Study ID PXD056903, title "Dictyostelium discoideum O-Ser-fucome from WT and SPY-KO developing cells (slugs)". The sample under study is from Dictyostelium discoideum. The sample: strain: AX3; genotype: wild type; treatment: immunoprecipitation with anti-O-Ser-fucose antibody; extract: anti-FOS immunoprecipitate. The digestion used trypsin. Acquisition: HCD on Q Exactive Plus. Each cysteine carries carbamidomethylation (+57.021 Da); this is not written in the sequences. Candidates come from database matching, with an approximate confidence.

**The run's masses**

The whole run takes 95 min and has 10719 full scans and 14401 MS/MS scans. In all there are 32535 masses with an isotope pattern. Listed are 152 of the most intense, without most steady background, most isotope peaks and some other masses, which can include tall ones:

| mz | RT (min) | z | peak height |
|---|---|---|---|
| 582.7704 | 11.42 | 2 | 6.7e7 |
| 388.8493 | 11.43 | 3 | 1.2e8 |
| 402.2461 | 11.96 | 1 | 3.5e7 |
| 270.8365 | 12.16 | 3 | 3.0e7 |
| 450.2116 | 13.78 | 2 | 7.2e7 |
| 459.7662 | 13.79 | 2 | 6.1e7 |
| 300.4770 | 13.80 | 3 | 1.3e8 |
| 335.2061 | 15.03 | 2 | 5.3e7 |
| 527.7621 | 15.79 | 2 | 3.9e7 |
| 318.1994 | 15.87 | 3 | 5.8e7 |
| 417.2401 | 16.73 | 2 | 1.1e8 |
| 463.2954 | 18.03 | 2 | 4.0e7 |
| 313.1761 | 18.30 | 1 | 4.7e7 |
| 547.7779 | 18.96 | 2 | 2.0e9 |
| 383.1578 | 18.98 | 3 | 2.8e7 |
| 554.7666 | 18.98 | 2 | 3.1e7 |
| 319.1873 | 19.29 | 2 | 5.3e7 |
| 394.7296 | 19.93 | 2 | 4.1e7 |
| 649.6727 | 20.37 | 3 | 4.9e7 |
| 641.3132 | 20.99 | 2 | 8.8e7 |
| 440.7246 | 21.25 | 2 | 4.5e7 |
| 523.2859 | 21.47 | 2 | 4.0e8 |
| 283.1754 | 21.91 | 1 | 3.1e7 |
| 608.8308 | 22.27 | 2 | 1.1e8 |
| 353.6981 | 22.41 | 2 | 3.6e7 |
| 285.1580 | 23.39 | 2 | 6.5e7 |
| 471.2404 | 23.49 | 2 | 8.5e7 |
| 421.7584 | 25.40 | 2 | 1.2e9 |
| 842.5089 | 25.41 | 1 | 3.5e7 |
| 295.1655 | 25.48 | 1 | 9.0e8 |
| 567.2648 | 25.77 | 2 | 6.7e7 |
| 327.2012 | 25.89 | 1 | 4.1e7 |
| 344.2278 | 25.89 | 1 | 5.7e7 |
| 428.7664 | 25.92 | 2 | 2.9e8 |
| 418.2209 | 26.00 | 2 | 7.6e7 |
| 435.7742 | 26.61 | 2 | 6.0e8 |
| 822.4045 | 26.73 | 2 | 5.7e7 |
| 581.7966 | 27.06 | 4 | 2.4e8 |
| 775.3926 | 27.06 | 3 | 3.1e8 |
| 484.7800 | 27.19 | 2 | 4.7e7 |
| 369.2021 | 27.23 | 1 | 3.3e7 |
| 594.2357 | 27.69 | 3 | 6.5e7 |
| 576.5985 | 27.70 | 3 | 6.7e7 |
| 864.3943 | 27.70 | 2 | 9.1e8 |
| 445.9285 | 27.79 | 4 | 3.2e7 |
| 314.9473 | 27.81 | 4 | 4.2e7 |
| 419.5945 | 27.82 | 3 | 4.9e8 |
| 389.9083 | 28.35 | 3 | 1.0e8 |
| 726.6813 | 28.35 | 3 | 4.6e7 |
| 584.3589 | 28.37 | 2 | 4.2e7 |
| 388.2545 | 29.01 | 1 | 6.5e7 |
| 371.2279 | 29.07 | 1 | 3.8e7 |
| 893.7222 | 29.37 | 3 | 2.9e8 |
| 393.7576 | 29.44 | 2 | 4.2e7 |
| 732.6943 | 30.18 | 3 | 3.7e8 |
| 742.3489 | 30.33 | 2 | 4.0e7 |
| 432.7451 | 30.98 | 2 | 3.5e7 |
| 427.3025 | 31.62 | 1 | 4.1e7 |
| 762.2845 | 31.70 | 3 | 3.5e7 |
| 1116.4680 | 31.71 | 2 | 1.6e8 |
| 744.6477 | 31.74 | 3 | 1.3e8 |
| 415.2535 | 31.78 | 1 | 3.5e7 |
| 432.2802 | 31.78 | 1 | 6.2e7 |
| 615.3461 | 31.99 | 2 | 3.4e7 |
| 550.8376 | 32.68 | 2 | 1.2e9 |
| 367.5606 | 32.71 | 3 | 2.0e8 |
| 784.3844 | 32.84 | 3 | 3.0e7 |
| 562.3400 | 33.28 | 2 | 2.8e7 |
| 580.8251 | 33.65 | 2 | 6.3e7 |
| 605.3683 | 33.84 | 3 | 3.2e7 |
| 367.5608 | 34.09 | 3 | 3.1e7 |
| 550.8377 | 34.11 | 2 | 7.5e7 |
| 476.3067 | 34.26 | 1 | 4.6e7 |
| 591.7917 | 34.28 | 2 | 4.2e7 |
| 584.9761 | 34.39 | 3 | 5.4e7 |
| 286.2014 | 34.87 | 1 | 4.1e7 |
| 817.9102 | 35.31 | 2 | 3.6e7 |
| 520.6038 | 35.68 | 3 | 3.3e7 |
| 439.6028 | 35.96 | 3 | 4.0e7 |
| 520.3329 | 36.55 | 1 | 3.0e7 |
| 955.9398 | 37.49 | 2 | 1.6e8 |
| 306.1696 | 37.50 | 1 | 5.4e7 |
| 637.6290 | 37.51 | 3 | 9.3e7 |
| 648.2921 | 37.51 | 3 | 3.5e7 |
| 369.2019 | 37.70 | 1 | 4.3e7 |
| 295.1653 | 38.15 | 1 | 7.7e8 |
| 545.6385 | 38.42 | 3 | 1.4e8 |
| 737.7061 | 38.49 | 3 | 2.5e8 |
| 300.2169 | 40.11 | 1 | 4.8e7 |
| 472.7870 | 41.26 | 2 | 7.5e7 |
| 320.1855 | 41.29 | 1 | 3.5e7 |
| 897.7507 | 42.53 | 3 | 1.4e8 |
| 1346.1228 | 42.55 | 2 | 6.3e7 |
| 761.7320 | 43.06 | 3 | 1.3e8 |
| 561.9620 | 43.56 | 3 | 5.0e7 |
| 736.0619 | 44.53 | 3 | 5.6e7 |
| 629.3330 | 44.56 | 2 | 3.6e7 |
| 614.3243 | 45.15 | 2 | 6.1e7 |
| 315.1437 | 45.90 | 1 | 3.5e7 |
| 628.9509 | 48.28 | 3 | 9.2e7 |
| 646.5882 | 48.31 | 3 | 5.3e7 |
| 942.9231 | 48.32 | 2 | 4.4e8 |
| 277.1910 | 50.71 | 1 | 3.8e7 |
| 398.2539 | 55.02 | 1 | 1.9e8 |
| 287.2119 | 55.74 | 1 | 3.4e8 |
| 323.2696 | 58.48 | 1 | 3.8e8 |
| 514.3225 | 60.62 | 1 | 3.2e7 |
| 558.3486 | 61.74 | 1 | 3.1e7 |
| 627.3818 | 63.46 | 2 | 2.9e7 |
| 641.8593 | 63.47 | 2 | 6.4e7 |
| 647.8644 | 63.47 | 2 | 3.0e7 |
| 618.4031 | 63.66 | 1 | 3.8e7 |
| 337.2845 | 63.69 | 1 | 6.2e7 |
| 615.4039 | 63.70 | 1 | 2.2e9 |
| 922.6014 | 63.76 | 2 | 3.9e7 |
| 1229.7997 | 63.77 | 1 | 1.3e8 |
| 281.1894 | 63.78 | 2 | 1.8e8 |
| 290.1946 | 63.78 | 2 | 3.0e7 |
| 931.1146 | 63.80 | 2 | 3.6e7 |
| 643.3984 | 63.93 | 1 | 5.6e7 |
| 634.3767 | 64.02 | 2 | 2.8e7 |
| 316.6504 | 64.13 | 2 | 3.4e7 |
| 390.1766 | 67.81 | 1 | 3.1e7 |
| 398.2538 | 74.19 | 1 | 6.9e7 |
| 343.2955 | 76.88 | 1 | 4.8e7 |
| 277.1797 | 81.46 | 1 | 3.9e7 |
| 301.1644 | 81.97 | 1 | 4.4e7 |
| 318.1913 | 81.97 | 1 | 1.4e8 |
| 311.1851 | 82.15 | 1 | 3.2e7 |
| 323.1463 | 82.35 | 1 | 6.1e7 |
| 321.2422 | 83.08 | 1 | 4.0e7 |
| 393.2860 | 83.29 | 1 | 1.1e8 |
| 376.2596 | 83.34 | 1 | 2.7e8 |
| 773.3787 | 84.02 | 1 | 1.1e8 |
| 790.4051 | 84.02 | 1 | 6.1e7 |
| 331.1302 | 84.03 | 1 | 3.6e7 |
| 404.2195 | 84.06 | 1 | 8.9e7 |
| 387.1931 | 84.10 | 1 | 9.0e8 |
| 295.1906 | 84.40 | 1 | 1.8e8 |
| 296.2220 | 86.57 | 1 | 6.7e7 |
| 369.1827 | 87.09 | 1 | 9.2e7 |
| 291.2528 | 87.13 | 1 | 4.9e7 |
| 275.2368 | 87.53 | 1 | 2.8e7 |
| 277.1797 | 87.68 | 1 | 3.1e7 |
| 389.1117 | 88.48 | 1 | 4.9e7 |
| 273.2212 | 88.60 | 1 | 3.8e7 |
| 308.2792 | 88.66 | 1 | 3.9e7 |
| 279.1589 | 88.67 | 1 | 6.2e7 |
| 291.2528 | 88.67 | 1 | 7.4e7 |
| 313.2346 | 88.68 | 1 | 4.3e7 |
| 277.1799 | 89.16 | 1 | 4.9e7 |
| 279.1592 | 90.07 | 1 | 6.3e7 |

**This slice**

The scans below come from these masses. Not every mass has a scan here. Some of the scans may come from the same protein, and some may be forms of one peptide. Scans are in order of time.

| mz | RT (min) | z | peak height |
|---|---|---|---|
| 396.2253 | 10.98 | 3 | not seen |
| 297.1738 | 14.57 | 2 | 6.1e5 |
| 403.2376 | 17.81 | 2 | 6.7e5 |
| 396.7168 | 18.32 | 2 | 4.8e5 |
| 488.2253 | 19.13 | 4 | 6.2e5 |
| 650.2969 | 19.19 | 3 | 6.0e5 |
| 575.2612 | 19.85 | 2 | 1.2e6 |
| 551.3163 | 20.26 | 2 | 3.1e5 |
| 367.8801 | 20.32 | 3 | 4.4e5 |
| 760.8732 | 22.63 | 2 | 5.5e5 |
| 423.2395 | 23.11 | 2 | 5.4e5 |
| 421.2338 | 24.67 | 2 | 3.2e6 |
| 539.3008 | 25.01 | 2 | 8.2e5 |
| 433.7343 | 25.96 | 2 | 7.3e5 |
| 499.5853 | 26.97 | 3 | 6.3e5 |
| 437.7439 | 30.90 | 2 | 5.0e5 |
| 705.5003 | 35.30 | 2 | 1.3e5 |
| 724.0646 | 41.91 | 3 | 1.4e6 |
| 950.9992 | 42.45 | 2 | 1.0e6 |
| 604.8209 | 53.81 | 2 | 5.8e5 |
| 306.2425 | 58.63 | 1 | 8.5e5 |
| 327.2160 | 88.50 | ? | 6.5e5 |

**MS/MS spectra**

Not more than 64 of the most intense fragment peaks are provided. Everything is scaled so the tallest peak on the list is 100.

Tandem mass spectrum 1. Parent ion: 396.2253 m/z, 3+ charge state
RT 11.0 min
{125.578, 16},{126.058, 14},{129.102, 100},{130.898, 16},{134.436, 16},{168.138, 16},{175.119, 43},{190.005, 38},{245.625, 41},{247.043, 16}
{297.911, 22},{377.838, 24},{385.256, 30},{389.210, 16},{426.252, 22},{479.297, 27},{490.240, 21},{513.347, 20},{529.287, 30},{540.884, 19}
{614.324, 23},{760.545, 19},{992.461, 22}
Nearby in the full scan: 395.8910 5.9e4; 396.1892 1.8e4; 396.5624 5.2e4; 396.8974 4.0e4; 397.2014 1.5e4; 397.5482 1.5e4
Hits: {"KDTVKPQVDR picked at isotope +1": "strong"}
Protein: Adenosylhomocysteinase (sahA, P10819)
Assigned peaks: y1 = 175.119; y3 = 389.210; y9 2+ = 529.287; y5 = 614.324

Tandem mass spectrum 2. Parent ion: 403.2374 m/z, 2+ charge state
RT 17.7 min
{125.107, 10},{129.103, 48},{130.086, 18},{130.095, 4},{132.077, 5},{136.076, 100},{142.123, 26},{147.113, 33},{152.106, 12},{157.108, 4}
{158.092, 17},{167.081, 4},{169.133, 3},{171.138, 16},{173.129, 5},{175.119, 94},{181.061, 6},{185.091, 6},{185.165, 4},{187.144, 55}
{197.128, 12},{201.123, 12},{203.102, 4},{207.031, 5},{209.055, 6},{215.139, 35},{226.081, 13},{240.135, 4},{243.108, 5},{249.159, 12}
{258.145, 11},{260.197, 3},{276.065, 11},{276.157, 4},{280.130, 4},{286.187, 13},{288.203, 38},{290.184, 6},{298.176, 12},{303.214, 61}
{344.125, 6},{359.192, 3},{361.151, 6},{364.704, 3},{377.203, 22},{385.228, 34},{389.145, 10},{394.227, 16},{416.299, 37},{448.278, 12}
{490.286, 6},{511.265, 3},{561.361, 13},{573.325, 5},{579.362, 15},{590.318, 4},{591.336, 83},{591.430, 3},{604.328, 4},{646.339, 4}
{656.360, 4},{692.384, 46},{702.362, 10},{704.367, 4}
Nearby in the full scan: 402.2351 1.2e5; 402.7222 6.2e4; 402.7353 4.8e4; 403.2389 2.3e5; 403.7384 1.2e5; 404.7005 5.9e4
Hits: {"LTTLTEK": "very strong"}
Protein: Adenosylhomocysteinase (sahA, P10819)
Assigned peaks: y1-H2O = 129.103; y1-NH3 = 130.086; y1 = 147.113; a2 = 187.144; b2-H2O = 197.128; b2 = 215.139; y2-H2O = 258.145; y2 = 276.157; b3-H2O = 298.176; y3-H2O = 359.192; y3 = 377.203; precursor-H2O 2+ = 394.227; y4 = 490.286; y5-H2O = 573.325; y5 = 591.336; y6 = 692.384

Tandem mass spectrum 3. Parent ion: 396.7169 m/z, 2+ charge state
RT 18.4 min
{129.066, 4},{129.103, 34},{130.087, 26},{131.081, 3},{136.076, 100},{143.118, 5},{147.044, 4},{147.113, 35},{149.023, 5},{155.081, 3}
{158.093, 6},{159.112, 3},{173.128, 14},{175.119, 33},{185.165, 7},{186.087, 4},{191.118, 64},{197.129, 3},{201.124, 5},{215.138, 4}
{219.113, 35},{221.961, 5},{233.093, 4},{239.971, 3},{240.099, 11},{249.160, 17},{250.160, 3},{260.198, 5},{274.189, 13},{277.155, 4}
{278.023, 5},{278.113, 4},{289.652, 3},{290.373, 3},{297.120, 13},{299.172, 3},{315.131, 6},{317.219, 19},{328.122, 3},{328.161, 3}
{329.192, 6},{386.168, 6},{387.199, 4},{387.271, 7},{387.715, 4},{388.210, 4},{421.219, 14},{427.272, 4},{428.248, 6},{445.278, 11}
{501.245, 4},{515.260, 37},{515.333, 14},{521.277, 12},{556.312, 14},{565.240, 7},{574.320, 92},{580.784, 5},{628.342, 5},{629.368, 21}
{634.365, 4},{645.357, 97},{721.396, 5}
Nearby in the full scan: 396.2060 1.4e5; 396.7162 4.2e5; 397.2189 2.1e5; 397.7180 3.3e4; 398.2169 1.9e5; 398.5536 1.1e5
Hits: {"FAEQGIK": "very strong"}
Protein: Uncharacterized abhydrolase domain-containing protein DDB_G0269086 (DDB_G0269086, Q55EQ3)
Assigned peaks: y1-H2O = 129.103; y1-NH3 = 130.087; y1 = 147.113; int. QG-CO = 158.093; int. QG = 186.087; a2 = 191.118; b2 = 219.113; y2 = 260.198; int. EQG-H2O = 297.120; int. QGI = 299.172; int. EQG = 315.131; y3 = 317.219; int. AEQG = 386.168; precursor-H2O 2+ = 387.715; y4-NH3 = 428.248; y4 = 445.278; y5-H2O = 556.312; y5 = 574.320; y6 = 645.357

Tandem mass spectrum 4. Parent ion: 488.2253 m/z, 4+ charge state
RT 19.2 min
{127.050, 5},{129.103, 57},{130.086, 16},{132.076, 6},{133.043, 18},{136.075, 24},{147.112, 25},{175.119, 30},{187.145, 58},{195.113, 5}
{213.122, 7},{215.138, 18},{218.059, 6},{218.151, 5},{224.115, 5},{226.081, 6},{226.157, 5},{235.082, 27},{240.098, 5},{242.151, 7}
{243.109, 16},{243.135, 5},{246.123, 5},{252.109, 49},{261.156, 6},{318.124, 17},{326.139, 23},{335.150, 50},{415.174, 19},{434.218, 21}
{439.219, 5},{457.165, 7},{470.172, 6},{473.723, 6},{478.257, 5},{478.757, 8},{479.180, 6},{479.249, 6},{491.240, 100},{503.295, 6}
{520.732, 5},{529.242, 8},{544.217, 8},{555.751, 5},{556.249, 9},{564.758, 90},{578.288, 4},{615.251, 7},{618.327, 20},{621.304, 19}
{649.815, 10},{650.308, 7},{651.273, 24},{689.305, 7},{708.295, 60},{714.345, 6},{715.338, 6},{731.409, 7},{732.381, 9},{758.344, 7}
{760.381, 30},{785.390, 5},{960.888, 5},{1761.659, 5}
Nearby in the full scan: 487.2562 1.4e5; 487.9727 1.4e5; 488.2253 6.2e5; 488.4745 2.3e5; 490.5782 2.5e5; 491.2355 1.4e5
Hits: {"NHYEAGKEQALGCGVCR picked at isotope +1": "very strong"}
Protein: RCR-type E3 ubiquitin transferase (DDB_G0284853, Q54P29)
Assigned peaks: C(cam) immonium = 133.043; Y immonium = 136.075; y1 = 175.119; int. GC = 218.059; a2 = 224.115; b2-NH3 = 235.082; int. ALG = 242.151; y4 2+ = 246.123; b2 = 252.109; y2-NH3 = 318.124; y5 2+ = 326.139; y2 = 335.150; b3 = 415.174; y3 = 434.218; y4 = 491.240; b9-NH3 2+ = 520.732; b9 2+ = 529.242; b4 = 544.217; b10-H2O 2+ = 555.751; b10-NH3 2+ = 556.249; b10 2+ = 564.758; b5 = 615.251; b11 2+ = 621.304; b12 2+ = 649.815; y5 = 651.273; y6 = 708.295; b14 2+ = 758.344

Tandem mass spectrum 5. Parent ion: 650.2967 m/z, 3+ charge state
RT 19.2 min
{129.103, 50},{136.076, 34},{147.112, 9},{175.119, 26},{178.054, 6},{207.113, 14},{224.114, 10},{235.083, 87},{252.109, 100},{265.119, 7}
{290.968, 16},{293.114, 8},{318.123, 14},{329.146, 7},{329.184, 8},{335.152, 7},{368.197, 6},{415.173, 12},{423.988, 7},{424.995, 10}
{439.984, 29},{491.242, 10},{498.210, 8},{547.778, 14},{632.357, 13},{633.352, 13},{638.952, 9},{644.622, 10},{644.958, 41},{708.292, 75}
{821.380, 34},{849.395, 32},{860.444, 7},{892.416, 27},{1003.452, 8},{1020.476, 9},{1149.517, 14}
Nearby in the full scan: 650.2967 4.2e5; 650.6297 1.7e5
Hits: {"NHYEAGKEQALGCGVCR": "very strong"}
Protein: RCR-type E3 ubiquitin transferase (DDB_G0284853, Q54P29)
Assigned peaks: Y immonium = 136.076; y1 = 175.119; a2 = 224.114; b2-NH3 = 235.083; b2 = 252.109; int. YE-CO = 265.119; int. YE = 293.114; y2-NH3 = 318.123; int. EQA = 329.146; y2 = 335.152; b3 = 415.173; y4 = 491.242; precursor-NH3 3+ = 644.622; y6 = 708.292; y7 = 821.380; y15 2+ = 849.395; y8 = 892.416; y9-NH3 = 1003.452; y9 = 1020.476; y10 = 1149.517

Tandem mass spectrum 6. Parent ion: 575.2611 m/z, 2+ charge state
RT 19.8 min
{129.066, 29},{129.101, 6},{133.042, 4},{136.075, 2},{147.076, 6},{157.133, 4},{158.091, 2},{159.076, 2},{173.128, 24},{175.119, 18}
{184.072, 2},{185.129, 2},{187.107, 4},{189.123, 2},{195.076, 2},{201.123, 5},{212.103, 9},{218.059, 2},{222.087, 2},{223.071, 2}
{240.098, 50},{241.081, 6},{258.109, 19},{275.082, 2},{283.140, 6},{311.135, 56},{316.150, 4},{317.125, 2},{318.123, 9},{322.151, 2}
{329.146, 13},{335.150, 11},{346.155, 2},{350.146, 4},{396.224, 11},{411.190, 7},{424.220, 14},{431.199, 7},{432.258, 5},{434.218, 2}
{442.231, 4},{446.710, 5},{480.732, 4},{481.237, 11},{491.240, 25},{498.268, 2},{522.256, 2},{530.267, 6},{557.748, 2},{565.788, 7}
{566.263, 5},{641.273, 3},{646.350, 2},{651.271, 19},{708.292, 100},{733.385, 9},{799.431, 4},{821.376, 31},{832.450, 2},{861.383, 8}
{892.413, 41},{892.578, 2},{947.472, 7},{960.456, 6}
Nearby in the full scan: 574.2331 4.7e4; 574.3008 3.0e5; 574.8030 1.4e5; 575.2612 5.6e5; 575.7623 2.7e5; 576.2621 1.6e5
Compared with scan 5, the neutral mass is about 799.36 Da lighter. Recurring here: that scan's y1, y2, y4, y6, y7 and y8.
Hits: {"EQALGCGVCR": "very strong"}
Protein: RCR-type E3 ubiquitin transferase (DDB_G0284853, Q54P29)
Assigned peaks: C(cam) immonium = 133.042; int. AL-CO = 157.133; y1-NH3 = 158.091; y1 = 175.119; int. AL = 185.129; int. GC = 218.059; b2-H2O = 240.098; b2-NH3 = 241.081; b2 = 258.109; int. GCG = 275.082; b3-H2O = 311.135; y2-NH3 = 318.123; b3 = 329.146; y2 = 335.150; y7 2+ = 411.190; b4-H2O = 424.220; y3 = 434.218; b4 = 442.231; y8 2+ = 446.710; b5-H2O = 481.237; y4 = 491.240; b6-H2O = 641.273; y5 = 651.271; y6 = 708.292; y7 = 821.376; y8 = 892.413
Likely interfering peptide: SIDVSVDKER, 2+, precursor 574.30. Ions: b2 = 201.123; b3 = 316.150; y3 = 432.258; y5 = 646.350; y6 = 733.385; y7 = 832.450

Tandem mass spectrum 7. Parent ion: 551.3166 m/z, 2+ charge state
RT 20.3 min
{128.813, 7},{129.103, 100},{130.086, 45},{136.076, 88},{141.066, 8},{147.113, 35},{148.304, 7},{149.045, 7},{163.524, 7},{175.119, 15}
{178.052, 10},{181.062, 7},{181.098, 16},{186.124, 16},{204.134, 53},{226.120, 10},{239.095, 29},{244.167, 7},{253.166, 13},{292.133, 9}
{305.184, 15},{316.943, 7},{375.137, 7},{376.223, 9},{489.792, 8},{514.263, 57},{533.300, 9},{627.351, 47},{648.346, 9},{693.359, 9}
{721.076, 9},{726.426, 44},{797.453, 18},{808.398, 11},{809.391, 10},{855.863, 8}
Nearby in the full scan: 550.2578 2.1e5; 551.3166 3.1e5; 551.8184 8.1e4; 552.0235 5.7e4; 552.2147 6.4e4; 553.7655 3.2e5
Hits: {"LREDLVATGK": "very strong"}
Protein: Probable asparagine synthetase [glutamine-hydrolyzing] (asns, Q54MB4)
Assigned peaks: y1-H2O = 129.103; y1-NH3 = 130.086; y1 = 147.113; y2-H2O = 186.124; y2 = 204.134; b2-NH3 = 253.166; y3 = 305.184; y4 = 376.223; b4 = 514.263; b5 = 627.351; b6 = 726.426; b7 = 797.453

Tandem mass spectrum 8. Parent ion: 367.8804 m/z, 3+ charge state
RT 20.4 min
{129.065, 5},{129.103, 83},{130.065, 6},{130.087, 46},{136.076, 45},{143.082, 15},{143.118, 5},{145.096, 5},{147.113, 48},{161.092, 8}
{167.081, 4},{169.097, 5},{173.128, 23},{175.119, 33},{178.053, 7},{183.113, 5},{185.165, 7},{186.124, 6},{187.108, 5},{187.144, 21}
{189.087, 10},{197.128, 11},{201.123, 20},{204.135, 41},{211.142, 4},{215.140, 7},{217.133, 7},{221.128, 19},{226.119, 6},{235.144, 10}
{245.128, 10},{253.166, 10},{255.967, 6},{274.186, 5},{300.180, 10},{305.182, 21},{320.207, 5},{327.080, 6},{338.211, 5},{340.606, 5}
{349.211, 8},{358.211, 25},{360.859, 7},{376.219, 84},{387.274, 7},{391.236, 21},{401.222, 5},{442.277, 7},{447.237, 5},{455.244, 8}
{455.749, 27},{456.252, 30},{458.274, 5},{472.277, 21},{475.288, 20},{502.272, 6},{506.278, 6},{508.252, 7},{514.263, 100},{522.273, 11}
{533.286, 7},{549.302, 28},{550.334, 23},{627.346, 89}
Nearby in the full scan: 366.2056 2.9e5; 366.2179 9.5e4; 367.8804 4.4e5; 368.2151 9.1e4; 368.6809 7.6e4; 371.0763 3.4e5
Same neutral mass as scan 7, in a different charge state and at about the same time. Recurring here: that scan's b4, b5, y1, y2, y3 and y4.
Hits: {"LREDLVATGK": "very strong"}
Protein: Probable asparagine synthetase [glutamine-hydrolyzing] (asns, Q54MB4)
Assigned peaks: y1-H2O = 129.103; y1-NH3 = 130.087; y1 = 147.113; y2-H2O = 186.124; y2-NH3 = 187.108; y2 = 204.135; b2-NH3 = 253.166; y3 = 305.182; y4-H2O = 358.211; y4 = 376.219; y5 = 475.288; b4 = 514.263; b5 = 627.346

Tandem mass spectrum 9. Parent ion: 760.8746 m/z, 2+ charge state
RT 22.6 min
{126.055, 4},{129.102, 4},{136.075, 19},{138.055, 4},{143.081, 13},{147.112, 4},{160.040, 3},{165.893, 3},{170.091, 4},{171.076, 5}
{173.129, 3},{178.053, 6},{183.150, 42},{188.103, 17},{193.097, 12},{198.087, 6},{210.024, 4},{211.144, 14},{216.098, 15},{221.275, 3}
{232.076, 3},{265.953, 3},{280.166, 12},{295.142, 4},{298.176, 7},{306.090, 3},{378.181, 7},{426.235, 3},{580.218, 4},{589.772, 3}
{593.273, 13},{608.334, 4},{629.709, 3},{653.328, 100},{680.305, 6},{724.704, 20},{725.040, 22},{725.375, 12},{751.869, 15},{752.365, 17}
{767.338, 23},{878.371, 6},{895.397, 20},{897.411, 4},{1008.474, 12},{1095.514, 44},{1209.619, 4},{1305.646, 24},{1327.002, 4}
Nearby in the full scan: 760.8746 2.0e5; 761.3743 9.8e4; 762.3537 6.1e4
Hits: {"NTPISIQSSSQCAK": "very strong"}
Protein: Uncharacterized protein (DDB_G0272586, Q556K5)
Assigned peaks: y1-H2O = 129.102; y1 = 147.112; int. PI-CO = 183.150; a2 = 188.103; b2-H2O = 198.087; int. PI = 211.144; b2 = 216.098; int. CA = 232.076; int. PIS-H2O = 280.166; b3-H2O = 295.142; int. PIS = 298.176; y3 = 378.181; b4 = 426.235; y5 = 593.273; b6-H2O = 608.334; y12 2+ = 653.328; y6 = 680.305; precursor-H2O 2+ = 751.869; precursor-NH3 2+ = 752.365; y7 = 767.338; y8-NH3 = 878.371; y8 = 895.397; y9 = 1008.474; y10 = 1095.514; y12 = 1305.646

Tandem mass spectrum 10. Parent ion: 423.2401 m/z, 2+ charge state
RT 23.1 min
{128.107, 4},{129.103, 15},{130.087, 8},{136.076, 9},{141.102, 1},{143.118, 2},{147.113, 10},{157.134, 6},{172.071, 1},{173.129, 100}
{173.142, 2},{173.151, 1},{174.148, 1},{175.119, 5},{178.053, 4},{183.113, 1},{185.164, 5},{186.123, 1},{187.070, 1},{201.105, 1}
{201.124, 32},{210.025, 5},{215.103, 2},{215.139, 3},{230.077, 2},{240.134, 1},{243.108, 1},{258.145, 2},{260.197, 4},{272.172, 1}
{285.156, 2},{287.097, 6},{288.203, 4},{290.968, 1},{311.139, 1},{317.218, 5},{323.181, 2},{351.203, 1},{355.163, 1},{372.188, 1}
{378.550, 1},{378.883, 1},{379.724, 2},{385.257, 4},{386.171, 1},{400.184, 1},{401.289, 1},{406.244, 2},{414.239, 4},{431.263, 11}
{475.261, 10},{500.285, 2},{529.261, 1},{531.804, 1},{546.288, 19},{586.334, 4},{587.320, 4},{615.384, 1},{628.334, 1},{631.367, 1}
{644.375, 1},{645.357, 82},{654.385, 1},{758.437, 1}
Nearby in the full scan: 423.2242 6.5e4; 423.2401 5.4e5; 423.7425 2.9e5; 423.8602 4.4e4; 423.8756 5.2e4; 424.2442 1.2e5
Hits: {"SLVDNGLK": "very strong"}
Protein: Bifunctional purine biosynthesis protein purH (purH, Q86L14)
Assigned peaks: y1-H2O = 129.103; y1-NH3 = 130.087; y1 = 147.113; int. NG = 172.071; a2 = 173.129; b2-H2O = 183.113; b2 = 201.124; int. VD = 215.103; int. DN = 230.077; y2 = 260.197; int. NGL = 285.156; int. DNG = 287.097; y3 = 317.218; y6 2+ = 323.181; y7 2+ = 379.724; int. DNGL = 400.184; precursor-H2O 2+ = 414.239; y4 = 431.263; b5 = 529.261; y5 = 546.288; y6-NH3 = 628.334; y6 = 645.357; y7 = 758.437

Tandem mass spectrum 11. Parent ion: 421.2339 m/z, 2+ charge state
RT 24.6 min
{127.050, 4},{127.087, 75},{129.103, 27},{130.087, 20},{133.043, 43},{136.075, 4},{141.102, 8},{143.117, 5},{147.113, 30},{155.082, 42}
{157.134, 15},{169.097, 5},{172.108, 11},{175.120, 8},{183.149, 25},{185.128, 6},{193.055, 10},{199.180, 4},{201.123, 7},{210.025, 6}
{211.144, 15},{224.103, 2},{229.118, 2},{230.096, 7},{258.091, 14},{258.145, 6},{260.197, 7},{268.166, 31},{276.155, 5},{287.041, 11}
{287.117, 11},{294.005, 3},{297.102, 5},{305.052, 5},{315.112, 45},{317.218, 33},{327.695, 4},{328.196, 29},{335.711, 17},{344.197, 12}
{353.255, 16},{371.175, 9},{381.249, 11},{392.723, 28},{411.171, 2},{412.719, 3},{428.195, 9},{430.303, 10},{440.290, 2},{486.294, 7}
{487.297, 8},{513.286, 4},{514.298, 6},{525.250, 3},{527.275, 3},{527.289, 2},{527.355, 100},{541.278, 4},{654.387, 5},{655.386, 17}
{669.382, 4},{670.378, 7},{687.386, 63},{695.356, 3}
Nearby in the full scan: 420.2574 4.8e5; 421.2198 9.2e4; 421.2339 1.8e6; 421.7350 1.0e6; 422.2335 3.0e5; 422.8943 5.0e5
Hits: {"GPCPLGLK": "very strong"}
Protein: RCR-type E3 ubiquitin transferase (DDB_G0284853, Q54P29)
Assigned peaks: a2 = 127.087; y1-H2O = 129.103; y1-NH3 = 130.087; C(cam) immonium = 133.043; y1 = 147.113; b2 = 155.082; int. PL-CO = 183.149; int. PL = 211.144; int. PC-CO = 230.096; int. PC = 258.091; y2 = 260.197; int. PLG = 268.166; a3 = 287.117; b3-H2O = 297.102; b3 = 315.112; y3 = 317.218; y6 2+ = 344.197; int. CPL = 371.175; int. PLGL = 381.249; y7 2+ = 392.723; precursor-NH3 2+ = 412.719; int. CPLG = 428.195; y4 = 430.303; b5 = 525.250; y5 = 527.355; y6 = 687.386; b7 = 695.356

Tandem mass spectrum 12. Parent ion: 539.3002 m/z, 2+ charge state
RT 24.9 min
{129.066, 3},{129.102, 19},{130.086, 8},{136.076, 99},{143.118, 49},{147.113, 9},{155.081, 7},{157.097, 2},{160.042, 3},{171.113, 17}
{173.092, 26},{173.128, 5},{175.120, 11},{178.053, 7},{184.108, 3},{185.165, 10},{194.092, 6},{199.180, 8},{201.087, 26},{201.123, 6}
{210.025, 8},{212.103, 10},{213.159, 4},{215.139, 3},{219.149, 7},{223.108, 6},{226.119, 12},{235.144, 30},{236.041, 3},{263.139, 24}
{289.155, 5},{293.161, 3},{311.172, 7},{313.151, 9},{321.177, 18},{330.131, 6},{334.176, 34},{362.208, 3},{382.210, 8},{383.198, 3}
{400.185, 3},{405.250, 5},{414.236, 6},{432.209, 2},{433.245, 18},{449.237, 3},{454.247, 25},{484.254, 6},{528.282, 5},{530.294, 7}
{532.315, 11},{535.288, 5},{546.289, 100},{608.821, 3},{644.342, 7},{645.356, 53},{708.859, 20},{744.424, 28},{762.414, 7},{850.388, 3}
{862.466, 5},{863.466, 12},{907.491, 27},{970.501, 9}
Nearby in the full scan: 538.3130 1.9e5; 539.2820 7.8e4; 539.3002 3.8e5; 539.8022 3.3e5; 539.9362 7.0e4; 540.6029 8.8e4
Hits: {"GIYVVPQSSK": "very strong"}
Protein: Uncharacterized protein (DDB_G0272586, Q556K5)
Assigned peaks: y1-H2O = 129.102; y1-NH3 = 130.086; Y immonium = 136.076; a2 = 143.118; y1 = 147.113; b2 = 171.113; int. PQ = 226.119; int. YV-CO = 235.144; int. YV = 263.139; int. PQS = 313.151; y3 = 321.177; b3 = 334.176; int. YVV = 362.208; int. PQSS = 400.185; a4 = 405.250; y4-NH3 = 432.209; b4 = 433.245; y4 = 449.237; y8 2+ = 454.247; y5-H2O = 528.282; precursor-H2O 2+ = 530.294; b5 = 532.315; y5 = 546.289; y6 = 645.356; y7 = 744.424; y8 = 907.491

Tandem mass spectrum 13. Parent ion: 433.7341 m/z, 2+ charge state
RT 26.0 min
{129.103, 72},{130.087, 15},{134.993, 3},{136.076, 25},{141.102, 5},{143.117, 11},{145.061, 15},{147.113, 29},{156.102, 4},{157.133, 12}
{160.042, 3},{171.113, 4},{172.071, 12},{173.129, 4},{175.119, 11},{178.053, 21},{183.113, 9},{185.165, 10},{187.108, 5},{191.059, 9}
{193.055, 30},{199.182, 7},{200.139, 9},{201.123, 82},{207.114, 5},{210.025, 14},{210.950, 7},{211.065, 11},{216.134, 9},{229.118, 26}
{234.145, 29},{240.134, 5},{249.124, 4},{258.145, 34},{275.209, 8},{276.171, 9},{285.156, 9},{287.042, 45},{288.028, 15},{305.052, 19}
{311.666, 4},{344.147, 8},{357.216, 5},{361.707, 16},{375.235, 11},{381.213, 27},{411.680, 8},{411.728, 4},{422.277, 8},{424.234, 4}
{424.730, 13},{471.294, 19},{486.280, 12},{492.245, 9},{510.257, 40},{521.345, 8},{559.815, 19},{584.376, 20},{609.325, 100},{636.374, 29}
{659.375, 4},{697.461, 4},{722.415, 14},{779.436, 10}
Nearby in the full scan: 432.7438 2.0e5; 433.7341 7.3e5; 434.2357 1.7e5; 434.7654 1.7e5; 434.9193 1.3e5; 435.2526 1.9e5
Hits: {"SGIVEFSK": "very strong"}
Protein: Bifunctional purine biosynthesis protein purH (purH, Q86L14)
Assigned peaks: y1-H2O = 129.103; y1-NH3 = 130.087; b2 = 145.061; y1 = 147.113; y2-H2O = 216.134; y2 = 234.145; b3-H2O = 240.134; b3 = 258.145; b4 = 357.216; y6 2+ = 361.707; y3 = 381.213; precursor-H2O 2+ = 424.730; y4-H2O = 492.245; y4 = 510.257; y5 = 609.325; y6 = 722.415; y7 = 779.436

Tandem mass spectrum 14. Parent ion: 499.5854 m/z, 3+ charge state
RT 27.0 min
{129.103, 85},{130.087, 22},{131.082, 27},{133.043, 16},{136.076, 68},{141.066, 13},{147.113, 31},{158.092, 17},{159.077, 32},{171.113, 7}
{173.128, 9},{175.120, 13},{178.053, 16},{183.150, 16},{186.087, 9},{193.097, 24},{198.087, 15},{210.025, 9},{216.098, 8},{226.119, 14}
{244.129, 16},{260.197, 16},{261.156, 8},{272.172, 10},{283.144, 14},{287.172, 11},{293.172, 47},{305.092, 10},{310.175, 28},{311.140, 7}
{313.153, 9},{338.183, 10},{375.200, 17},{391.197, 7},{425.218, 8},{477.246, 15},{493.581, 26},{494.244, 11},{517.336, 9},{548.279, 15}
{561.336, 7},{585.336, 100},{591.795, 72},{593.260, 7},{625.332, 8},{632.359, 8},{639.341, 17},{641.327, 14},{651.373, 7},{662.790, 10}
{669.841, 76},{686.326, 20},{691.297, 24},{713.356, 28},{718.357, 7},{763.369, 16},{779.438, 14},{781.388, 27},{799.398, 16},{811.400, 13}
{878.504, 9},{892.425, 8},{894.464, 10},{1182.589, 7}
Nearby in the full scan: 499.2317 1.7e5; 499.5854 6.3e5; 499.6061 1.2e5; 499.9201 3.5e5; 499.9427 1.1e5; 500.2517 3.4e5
Hits: {"ASGVSGCVFDKELK": "very strong"}
Protein: Uncharacterized protein (DDB_G0272586, Q556K5)
Assigned peaks: y1-H2O = 129.103; y1-NH3 = 130.087; a2 = 131.082; C(cam) immonium = 133.043; b2-H2O = 141.066; y1 = 147.113; b2 = 159.077; b3-H2O = 198.087; b3 = 216.098; int. SGV-H2O = 226.119; int. SGV = 244.129; y2 = 260.197; int. SGC = 305.092; int. FDK = 391.197; precursor-H2O 3+ = 493.581; y4 = 517.336; y9 2+ = 548.279; y10 2+ = 591.795; y5 = 632.359; y11 2+ = 641.327; y12 2+ = 669.841; y13 2+ = 713.356; y6 = 779.438; y7 = 878.504; y10 = 1182.589

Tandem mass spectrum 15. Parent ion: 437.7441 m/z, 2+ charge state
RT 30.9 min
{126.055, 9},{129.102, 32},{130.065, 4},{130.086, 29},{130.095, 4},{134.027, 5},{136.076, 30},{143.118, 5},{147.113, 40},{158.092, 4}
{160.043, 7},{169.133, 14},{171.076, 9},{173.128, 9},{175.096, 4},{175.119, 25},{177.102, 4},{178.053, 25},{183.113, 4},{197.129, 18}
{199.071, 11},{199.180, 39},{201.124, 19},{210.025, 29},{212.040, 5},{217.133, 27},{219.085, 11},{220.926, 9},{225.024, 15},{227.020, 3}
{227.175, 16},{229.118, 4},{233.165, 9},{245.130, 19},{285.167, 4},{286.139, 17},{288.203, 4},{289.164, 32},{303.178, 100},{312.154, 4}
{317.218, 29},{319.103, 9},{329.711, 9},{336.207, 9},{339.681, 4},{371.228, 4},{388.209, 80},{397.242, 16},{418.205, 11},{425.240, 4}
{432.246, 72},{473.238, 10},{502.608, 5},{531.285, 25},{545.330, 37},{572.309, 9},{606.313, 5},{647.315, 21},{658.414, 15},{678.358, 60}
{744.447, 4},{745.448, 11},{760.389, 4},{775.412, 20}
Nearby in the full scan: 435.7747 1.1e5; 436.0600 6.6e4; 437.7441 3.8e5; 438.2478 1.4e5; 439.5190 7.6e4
Hits: {"VPFLDQR": "very strong"}
Protein: Probable asparagine synthetase [glutamine-hydrolyzing] (asns, Q54MB4)
Assigned peaks: y1-NH3 = 158.092; a2 = 169.133; y1 = 175.119; b2 = 197.129; y2-H2O = 285.167; y2 = 303.178; y5 2+ = 339.681; y6 2+ = 388.209; y3 = 418.205; int. PFLD = 473.238; y4 = 531.285; b5 = 572.309; y5 = 678.358; y6 = 775.412

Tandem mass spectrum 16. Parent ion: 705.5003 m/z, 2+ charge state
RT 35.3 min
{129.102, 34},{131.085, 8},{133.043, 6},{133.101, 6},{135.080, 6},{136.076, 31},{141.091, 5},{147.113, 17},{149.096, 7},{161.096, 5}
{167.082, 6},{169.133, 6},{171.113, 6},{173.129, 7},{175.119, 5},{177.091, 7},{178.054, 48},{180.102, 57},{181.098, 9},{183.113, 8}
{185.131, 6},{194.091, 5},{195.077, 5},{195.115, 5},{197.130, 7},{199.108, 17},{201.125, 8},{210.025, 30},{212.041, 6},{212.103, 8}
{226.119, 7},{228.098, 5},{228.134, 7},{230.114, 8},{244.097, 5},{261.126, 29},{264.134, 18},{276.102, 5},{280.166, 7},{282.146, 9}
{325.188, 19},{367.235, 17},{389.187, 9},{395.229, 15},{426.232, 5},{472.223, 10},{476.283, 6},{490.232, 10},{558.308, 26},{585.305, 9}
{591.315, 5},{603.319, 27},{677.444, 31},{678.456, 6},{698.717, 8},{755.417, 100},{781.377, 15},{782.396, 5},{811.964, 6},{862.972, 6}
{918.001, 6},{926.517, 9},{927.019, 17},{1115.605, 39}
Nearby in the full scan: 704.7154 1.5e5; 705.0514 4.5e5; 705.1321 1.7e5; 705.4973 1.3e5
Hits: no confident match

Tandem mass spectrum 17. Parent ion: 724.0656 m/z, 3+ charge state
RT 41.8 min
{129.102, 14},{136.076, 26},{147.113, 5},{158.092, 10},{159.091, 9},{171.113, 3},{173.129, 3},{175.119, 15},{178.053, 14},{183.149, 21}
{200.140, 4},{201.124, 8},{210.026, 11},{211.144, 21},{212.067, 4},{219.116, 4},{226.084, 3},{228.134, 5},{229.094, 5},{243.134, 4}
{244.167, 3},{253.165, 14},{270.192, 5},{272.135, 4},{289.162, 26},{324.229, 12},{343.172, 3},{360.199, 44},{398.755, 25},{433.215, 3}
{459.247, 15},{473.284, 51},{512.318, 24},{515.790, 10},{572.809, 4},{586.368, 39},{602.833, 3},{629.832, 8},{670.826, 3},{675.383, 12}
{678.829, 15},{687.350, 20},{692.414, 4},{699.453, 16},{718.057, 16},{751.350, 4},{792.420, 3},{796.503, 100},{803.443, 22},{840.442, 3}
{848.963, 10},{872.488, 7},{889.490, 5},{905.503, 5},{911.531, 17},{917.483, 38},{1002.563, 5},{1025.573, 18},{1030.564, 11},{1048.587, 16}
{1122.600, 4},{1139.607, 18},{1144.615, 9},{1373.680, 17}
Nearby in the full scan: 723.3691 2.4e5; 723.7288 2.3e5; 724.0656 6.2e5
Hits: {"LRIEYQNLNNDPLLLAGGR picked at isotope +1": "very strong"}
Protein: RCR-type E3 ubiquitin transferase (DDB_G0284853, Q54P29)
Assigned peaks: Y immonium = 136.076; y1-NH3 = 158.092; y1 = 175.119; int. PL-CO = 183.149; int. NL-CO = 200.140; int. PL = 211.144; int. NL = 228.134; int. NN = 229.094; int. IE = 243.134; b2-NH3 = 253.165; b2 = 270.192; y3-NH3 = 272.135; y3 = 289.162; int. PLL = 324.229; y4-NH3 = 343.172; y4 = 360.199; y8 2+ = 398.755; b7 2+ = 459.247; y5 = 473.284; b4 = 512.318; b8 2+ = 515.790; b9 2+ = 572.809; y6 = 586.368; b10 2+ = 629.832; b5 = 675.383; b11-NH3 2+ = 678.829; b11 2+ = 687.350; y7 = 699.453; precursor-NH3 3+ = 718.057; b13 2+ = 792.420; y8 = 796.503; b6 = 803.443; b14-NH3 2+ = 840.442; b14 2+ = 848.963; a7 = 889.490; b15 2+ = 905.503; y9 = 911.531; b7 = 917.483; y10 = 1025.573; b8 = 1030.564; y11-NH3 = 1122.600; y11 = 1139.607; b9 = 1144.615; b11 = 1373.680

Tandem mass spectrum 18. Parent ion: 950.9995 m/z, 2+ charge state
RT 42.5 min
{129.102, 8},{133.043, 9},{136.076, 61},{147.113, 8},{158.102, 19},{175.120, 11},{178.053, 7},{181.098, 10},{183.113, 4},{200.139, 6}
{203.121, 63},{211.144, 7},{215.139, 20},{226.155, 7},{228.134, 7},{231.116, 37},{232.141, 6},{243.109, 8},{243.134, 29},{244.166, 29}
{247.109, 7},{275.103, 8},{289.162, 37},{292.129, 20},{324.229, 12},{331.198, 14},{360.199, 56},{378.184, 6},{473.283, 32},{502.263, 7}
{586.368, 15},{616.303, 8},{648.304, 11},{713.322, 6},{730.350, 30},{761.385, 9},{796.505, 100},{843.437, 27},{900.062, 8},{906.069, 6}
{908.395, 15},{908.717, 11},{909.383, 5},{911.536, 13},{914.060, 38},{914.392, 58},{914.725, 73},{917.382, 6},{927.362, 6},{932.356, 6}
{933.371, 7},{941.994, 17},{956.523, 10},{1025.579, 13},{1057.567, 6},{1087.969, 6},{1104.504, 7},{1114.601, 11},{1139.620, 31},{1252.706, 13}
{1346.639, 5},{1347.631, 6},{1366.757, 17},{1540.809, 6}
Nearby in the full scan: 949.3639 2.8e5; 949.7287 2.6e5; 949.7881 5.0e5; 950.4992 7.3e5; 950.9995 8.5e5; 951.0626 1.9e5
Hits: {"IEYQNLNNDPLLLAGGR picked at isotope +1": "very strong"}
Protein: RCR-type E3 ubiquitin transferase (DDB_G0284853, Q54P29)
Assigned peaks: Y immonium = 136.076; y1 = 175.120; int. NL-CO = 200.139; int. PL = 211.144; a2 = 215.139; int. NL = 228.134; y2 = 232.141; int. QN = 243.109; b2 = 243.134; y3 = 289.162; int. YQ = 292.129; int. PLL = 324.229; y4 = 360.199; y5 = 473.283; y6 = 586.368; b5 = 648.304; b6 = 761.385; y8 = 796.505; y9 = 911.536; precursor-NH3 2+ = 941.994; y10 = 1025.579; b9 = 1104.504; y11 = 1139.620; y12 = 1252.706; y13 = 1366.757; b13 = 1540.809

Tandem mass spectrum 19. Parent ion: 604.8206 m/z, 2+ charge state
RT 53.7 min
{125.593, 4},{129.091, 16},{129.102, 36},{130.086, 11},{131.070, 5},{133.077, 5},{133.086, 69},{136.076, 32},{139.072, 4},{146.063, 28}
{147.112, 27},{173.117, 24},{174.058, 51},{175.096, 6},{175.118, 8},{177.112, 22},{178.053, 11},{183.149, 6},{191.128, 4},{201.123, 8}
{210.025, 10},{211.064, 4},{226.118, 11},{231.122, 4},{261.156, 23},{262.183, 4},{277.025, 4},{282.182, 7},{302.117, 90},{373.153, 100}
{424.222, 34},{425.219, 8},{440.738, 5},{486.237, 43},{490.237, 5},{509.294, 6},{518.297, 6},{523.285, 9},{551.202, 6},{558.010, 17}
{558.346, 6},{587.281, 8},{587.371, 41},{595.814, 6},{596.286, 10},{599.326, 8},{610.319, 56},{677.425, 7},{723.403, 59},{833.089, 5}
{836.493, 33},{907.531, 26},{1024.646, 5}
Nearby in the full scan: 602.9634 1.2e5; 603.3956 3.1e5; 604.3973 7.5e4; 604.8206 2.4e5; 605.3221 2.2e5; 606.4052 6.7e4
Hits: {"[+42.0106]-MQALLSVYNK": "very strong"}
Protein: Bifunctional purine biosynthesis protein purH (purH, Q86L14)
Assigned peaks: y1-H2O = 129.102; y1-NH3 = 130.086; Y immonium = 136.076; a1 = 146.063; y1 = 147.112; b1 = 174.058; int. LS = 201.123; y2 = 261.156; b2 = 302.117; b3 = 373.153; y3 = 424.222; b4 = 486.237; y9-H2O 2+ = 509.294; y9 2+ = 518.297; y4 = 523.285; precursor-H2O 2+ = 595.814; b5 = 599.326; y5 = 610.319; y6 = 723.403; y7 = 836.493; y8 = 907.531

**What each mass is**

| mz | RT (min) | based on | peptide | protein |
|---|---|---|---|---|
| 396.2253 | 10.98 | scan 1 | KDTVKPQVDR picked at isotope +1 | sahA |
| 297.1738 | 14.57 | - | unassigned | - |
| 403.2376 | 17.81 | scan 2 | LTTLTEK | sahA |
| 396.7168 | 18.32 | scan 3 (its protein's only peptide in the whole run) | FAEQGIK | DDB_G0269086 (rests on one peptide) |
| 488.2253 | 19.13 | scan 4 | NHYEAGKEQALGCGVCR picked at isotope +1 | RCR-type E3 ubiquitin transferase (Q54P29) |
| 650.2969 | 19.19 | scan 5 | NHYEAGKEQALGCGVCR | RCR-type E3 ubiquitin transferase (Q54P29) |
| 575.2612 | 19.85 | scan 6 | EQALGCGVCR | RCR-type E3 ubiquitin transferase (Q54P29) |
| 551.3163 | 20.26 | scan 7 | LREDLVATGK | asns |
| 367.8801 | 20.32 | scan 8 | LREDLVATGK | asns |
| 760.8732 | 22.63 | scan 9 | NTPISIQSSSQCAK | Uncharacterized protein (Q556K5) |
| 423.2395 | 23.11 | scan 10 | SLVDNGLK | purH |
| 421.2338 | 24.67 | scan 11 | GPCPLGLK | RCR-type E3 ubiquitin transferase (Q54P29) |
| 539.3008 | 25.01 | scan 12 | GIYVVPQSSK | Uncharacterized protein (Q556K5) |
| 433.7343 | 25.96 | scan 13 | SGIVEFSK | purH |
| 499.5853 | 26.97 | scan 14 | ASGVSGCVFDKELK | Uncharacterized protein (Q556K5) |
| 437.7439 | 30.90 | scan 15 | VPFLDQR | asns |
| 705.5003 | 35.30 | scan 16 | unassigned | - |
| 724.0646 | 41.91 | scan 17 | LRIEYQNLNNDPLLLAGGR picked at isotope +1 | RCR-type E3 ubiquitin transferase (Q54P29) |
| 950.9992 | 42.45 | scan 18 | IEYQNLNNDPLLLAGGR picked at isotope +1 | RCR-type E3 ubiquitin transferase (Q54P29) |
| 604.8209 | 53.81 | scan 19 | [+42.0106]-MQALLSVYNK | purH |
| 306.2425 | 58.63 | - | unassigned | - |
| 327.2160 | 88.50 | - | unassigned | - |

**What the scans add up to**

- Scans 1 and 2: 2 peptides of Adenosylhomocysteinase (sahA, P10819). These scans cover residues 317-326 and 405-411 of its 431 residues.
- Scans 4, 5, 6, 11, 17 and 18: 5 peptides of RCR-type E3 ubiquitin transferase (DDB_G0284853, Q54P29). These scans cover residues 3994-4012 and 4135-4159 of its 4164 residues.
- Scans 7, 8 and 15: 2 peptides of Probable asparagine synthetase [glutamine-hydrolyzing] (asns, Q54MB4). These scans cover residues 84-93 and 408-414 of its 557 residues.
- Scans 9, 12 and 14: 3 peptides of Uncharacterized protein (DDB_G0272586, Q556K5). These scans cover residues 39-62 and 169-182 of its 284 residues.
- Scans 10, 13 and 19: 3 peptides of Bifunctional purine biosynthesis protein purH (purH, Q86L14). These scans cover residues 1-18 and 36-43 of its 542 residues.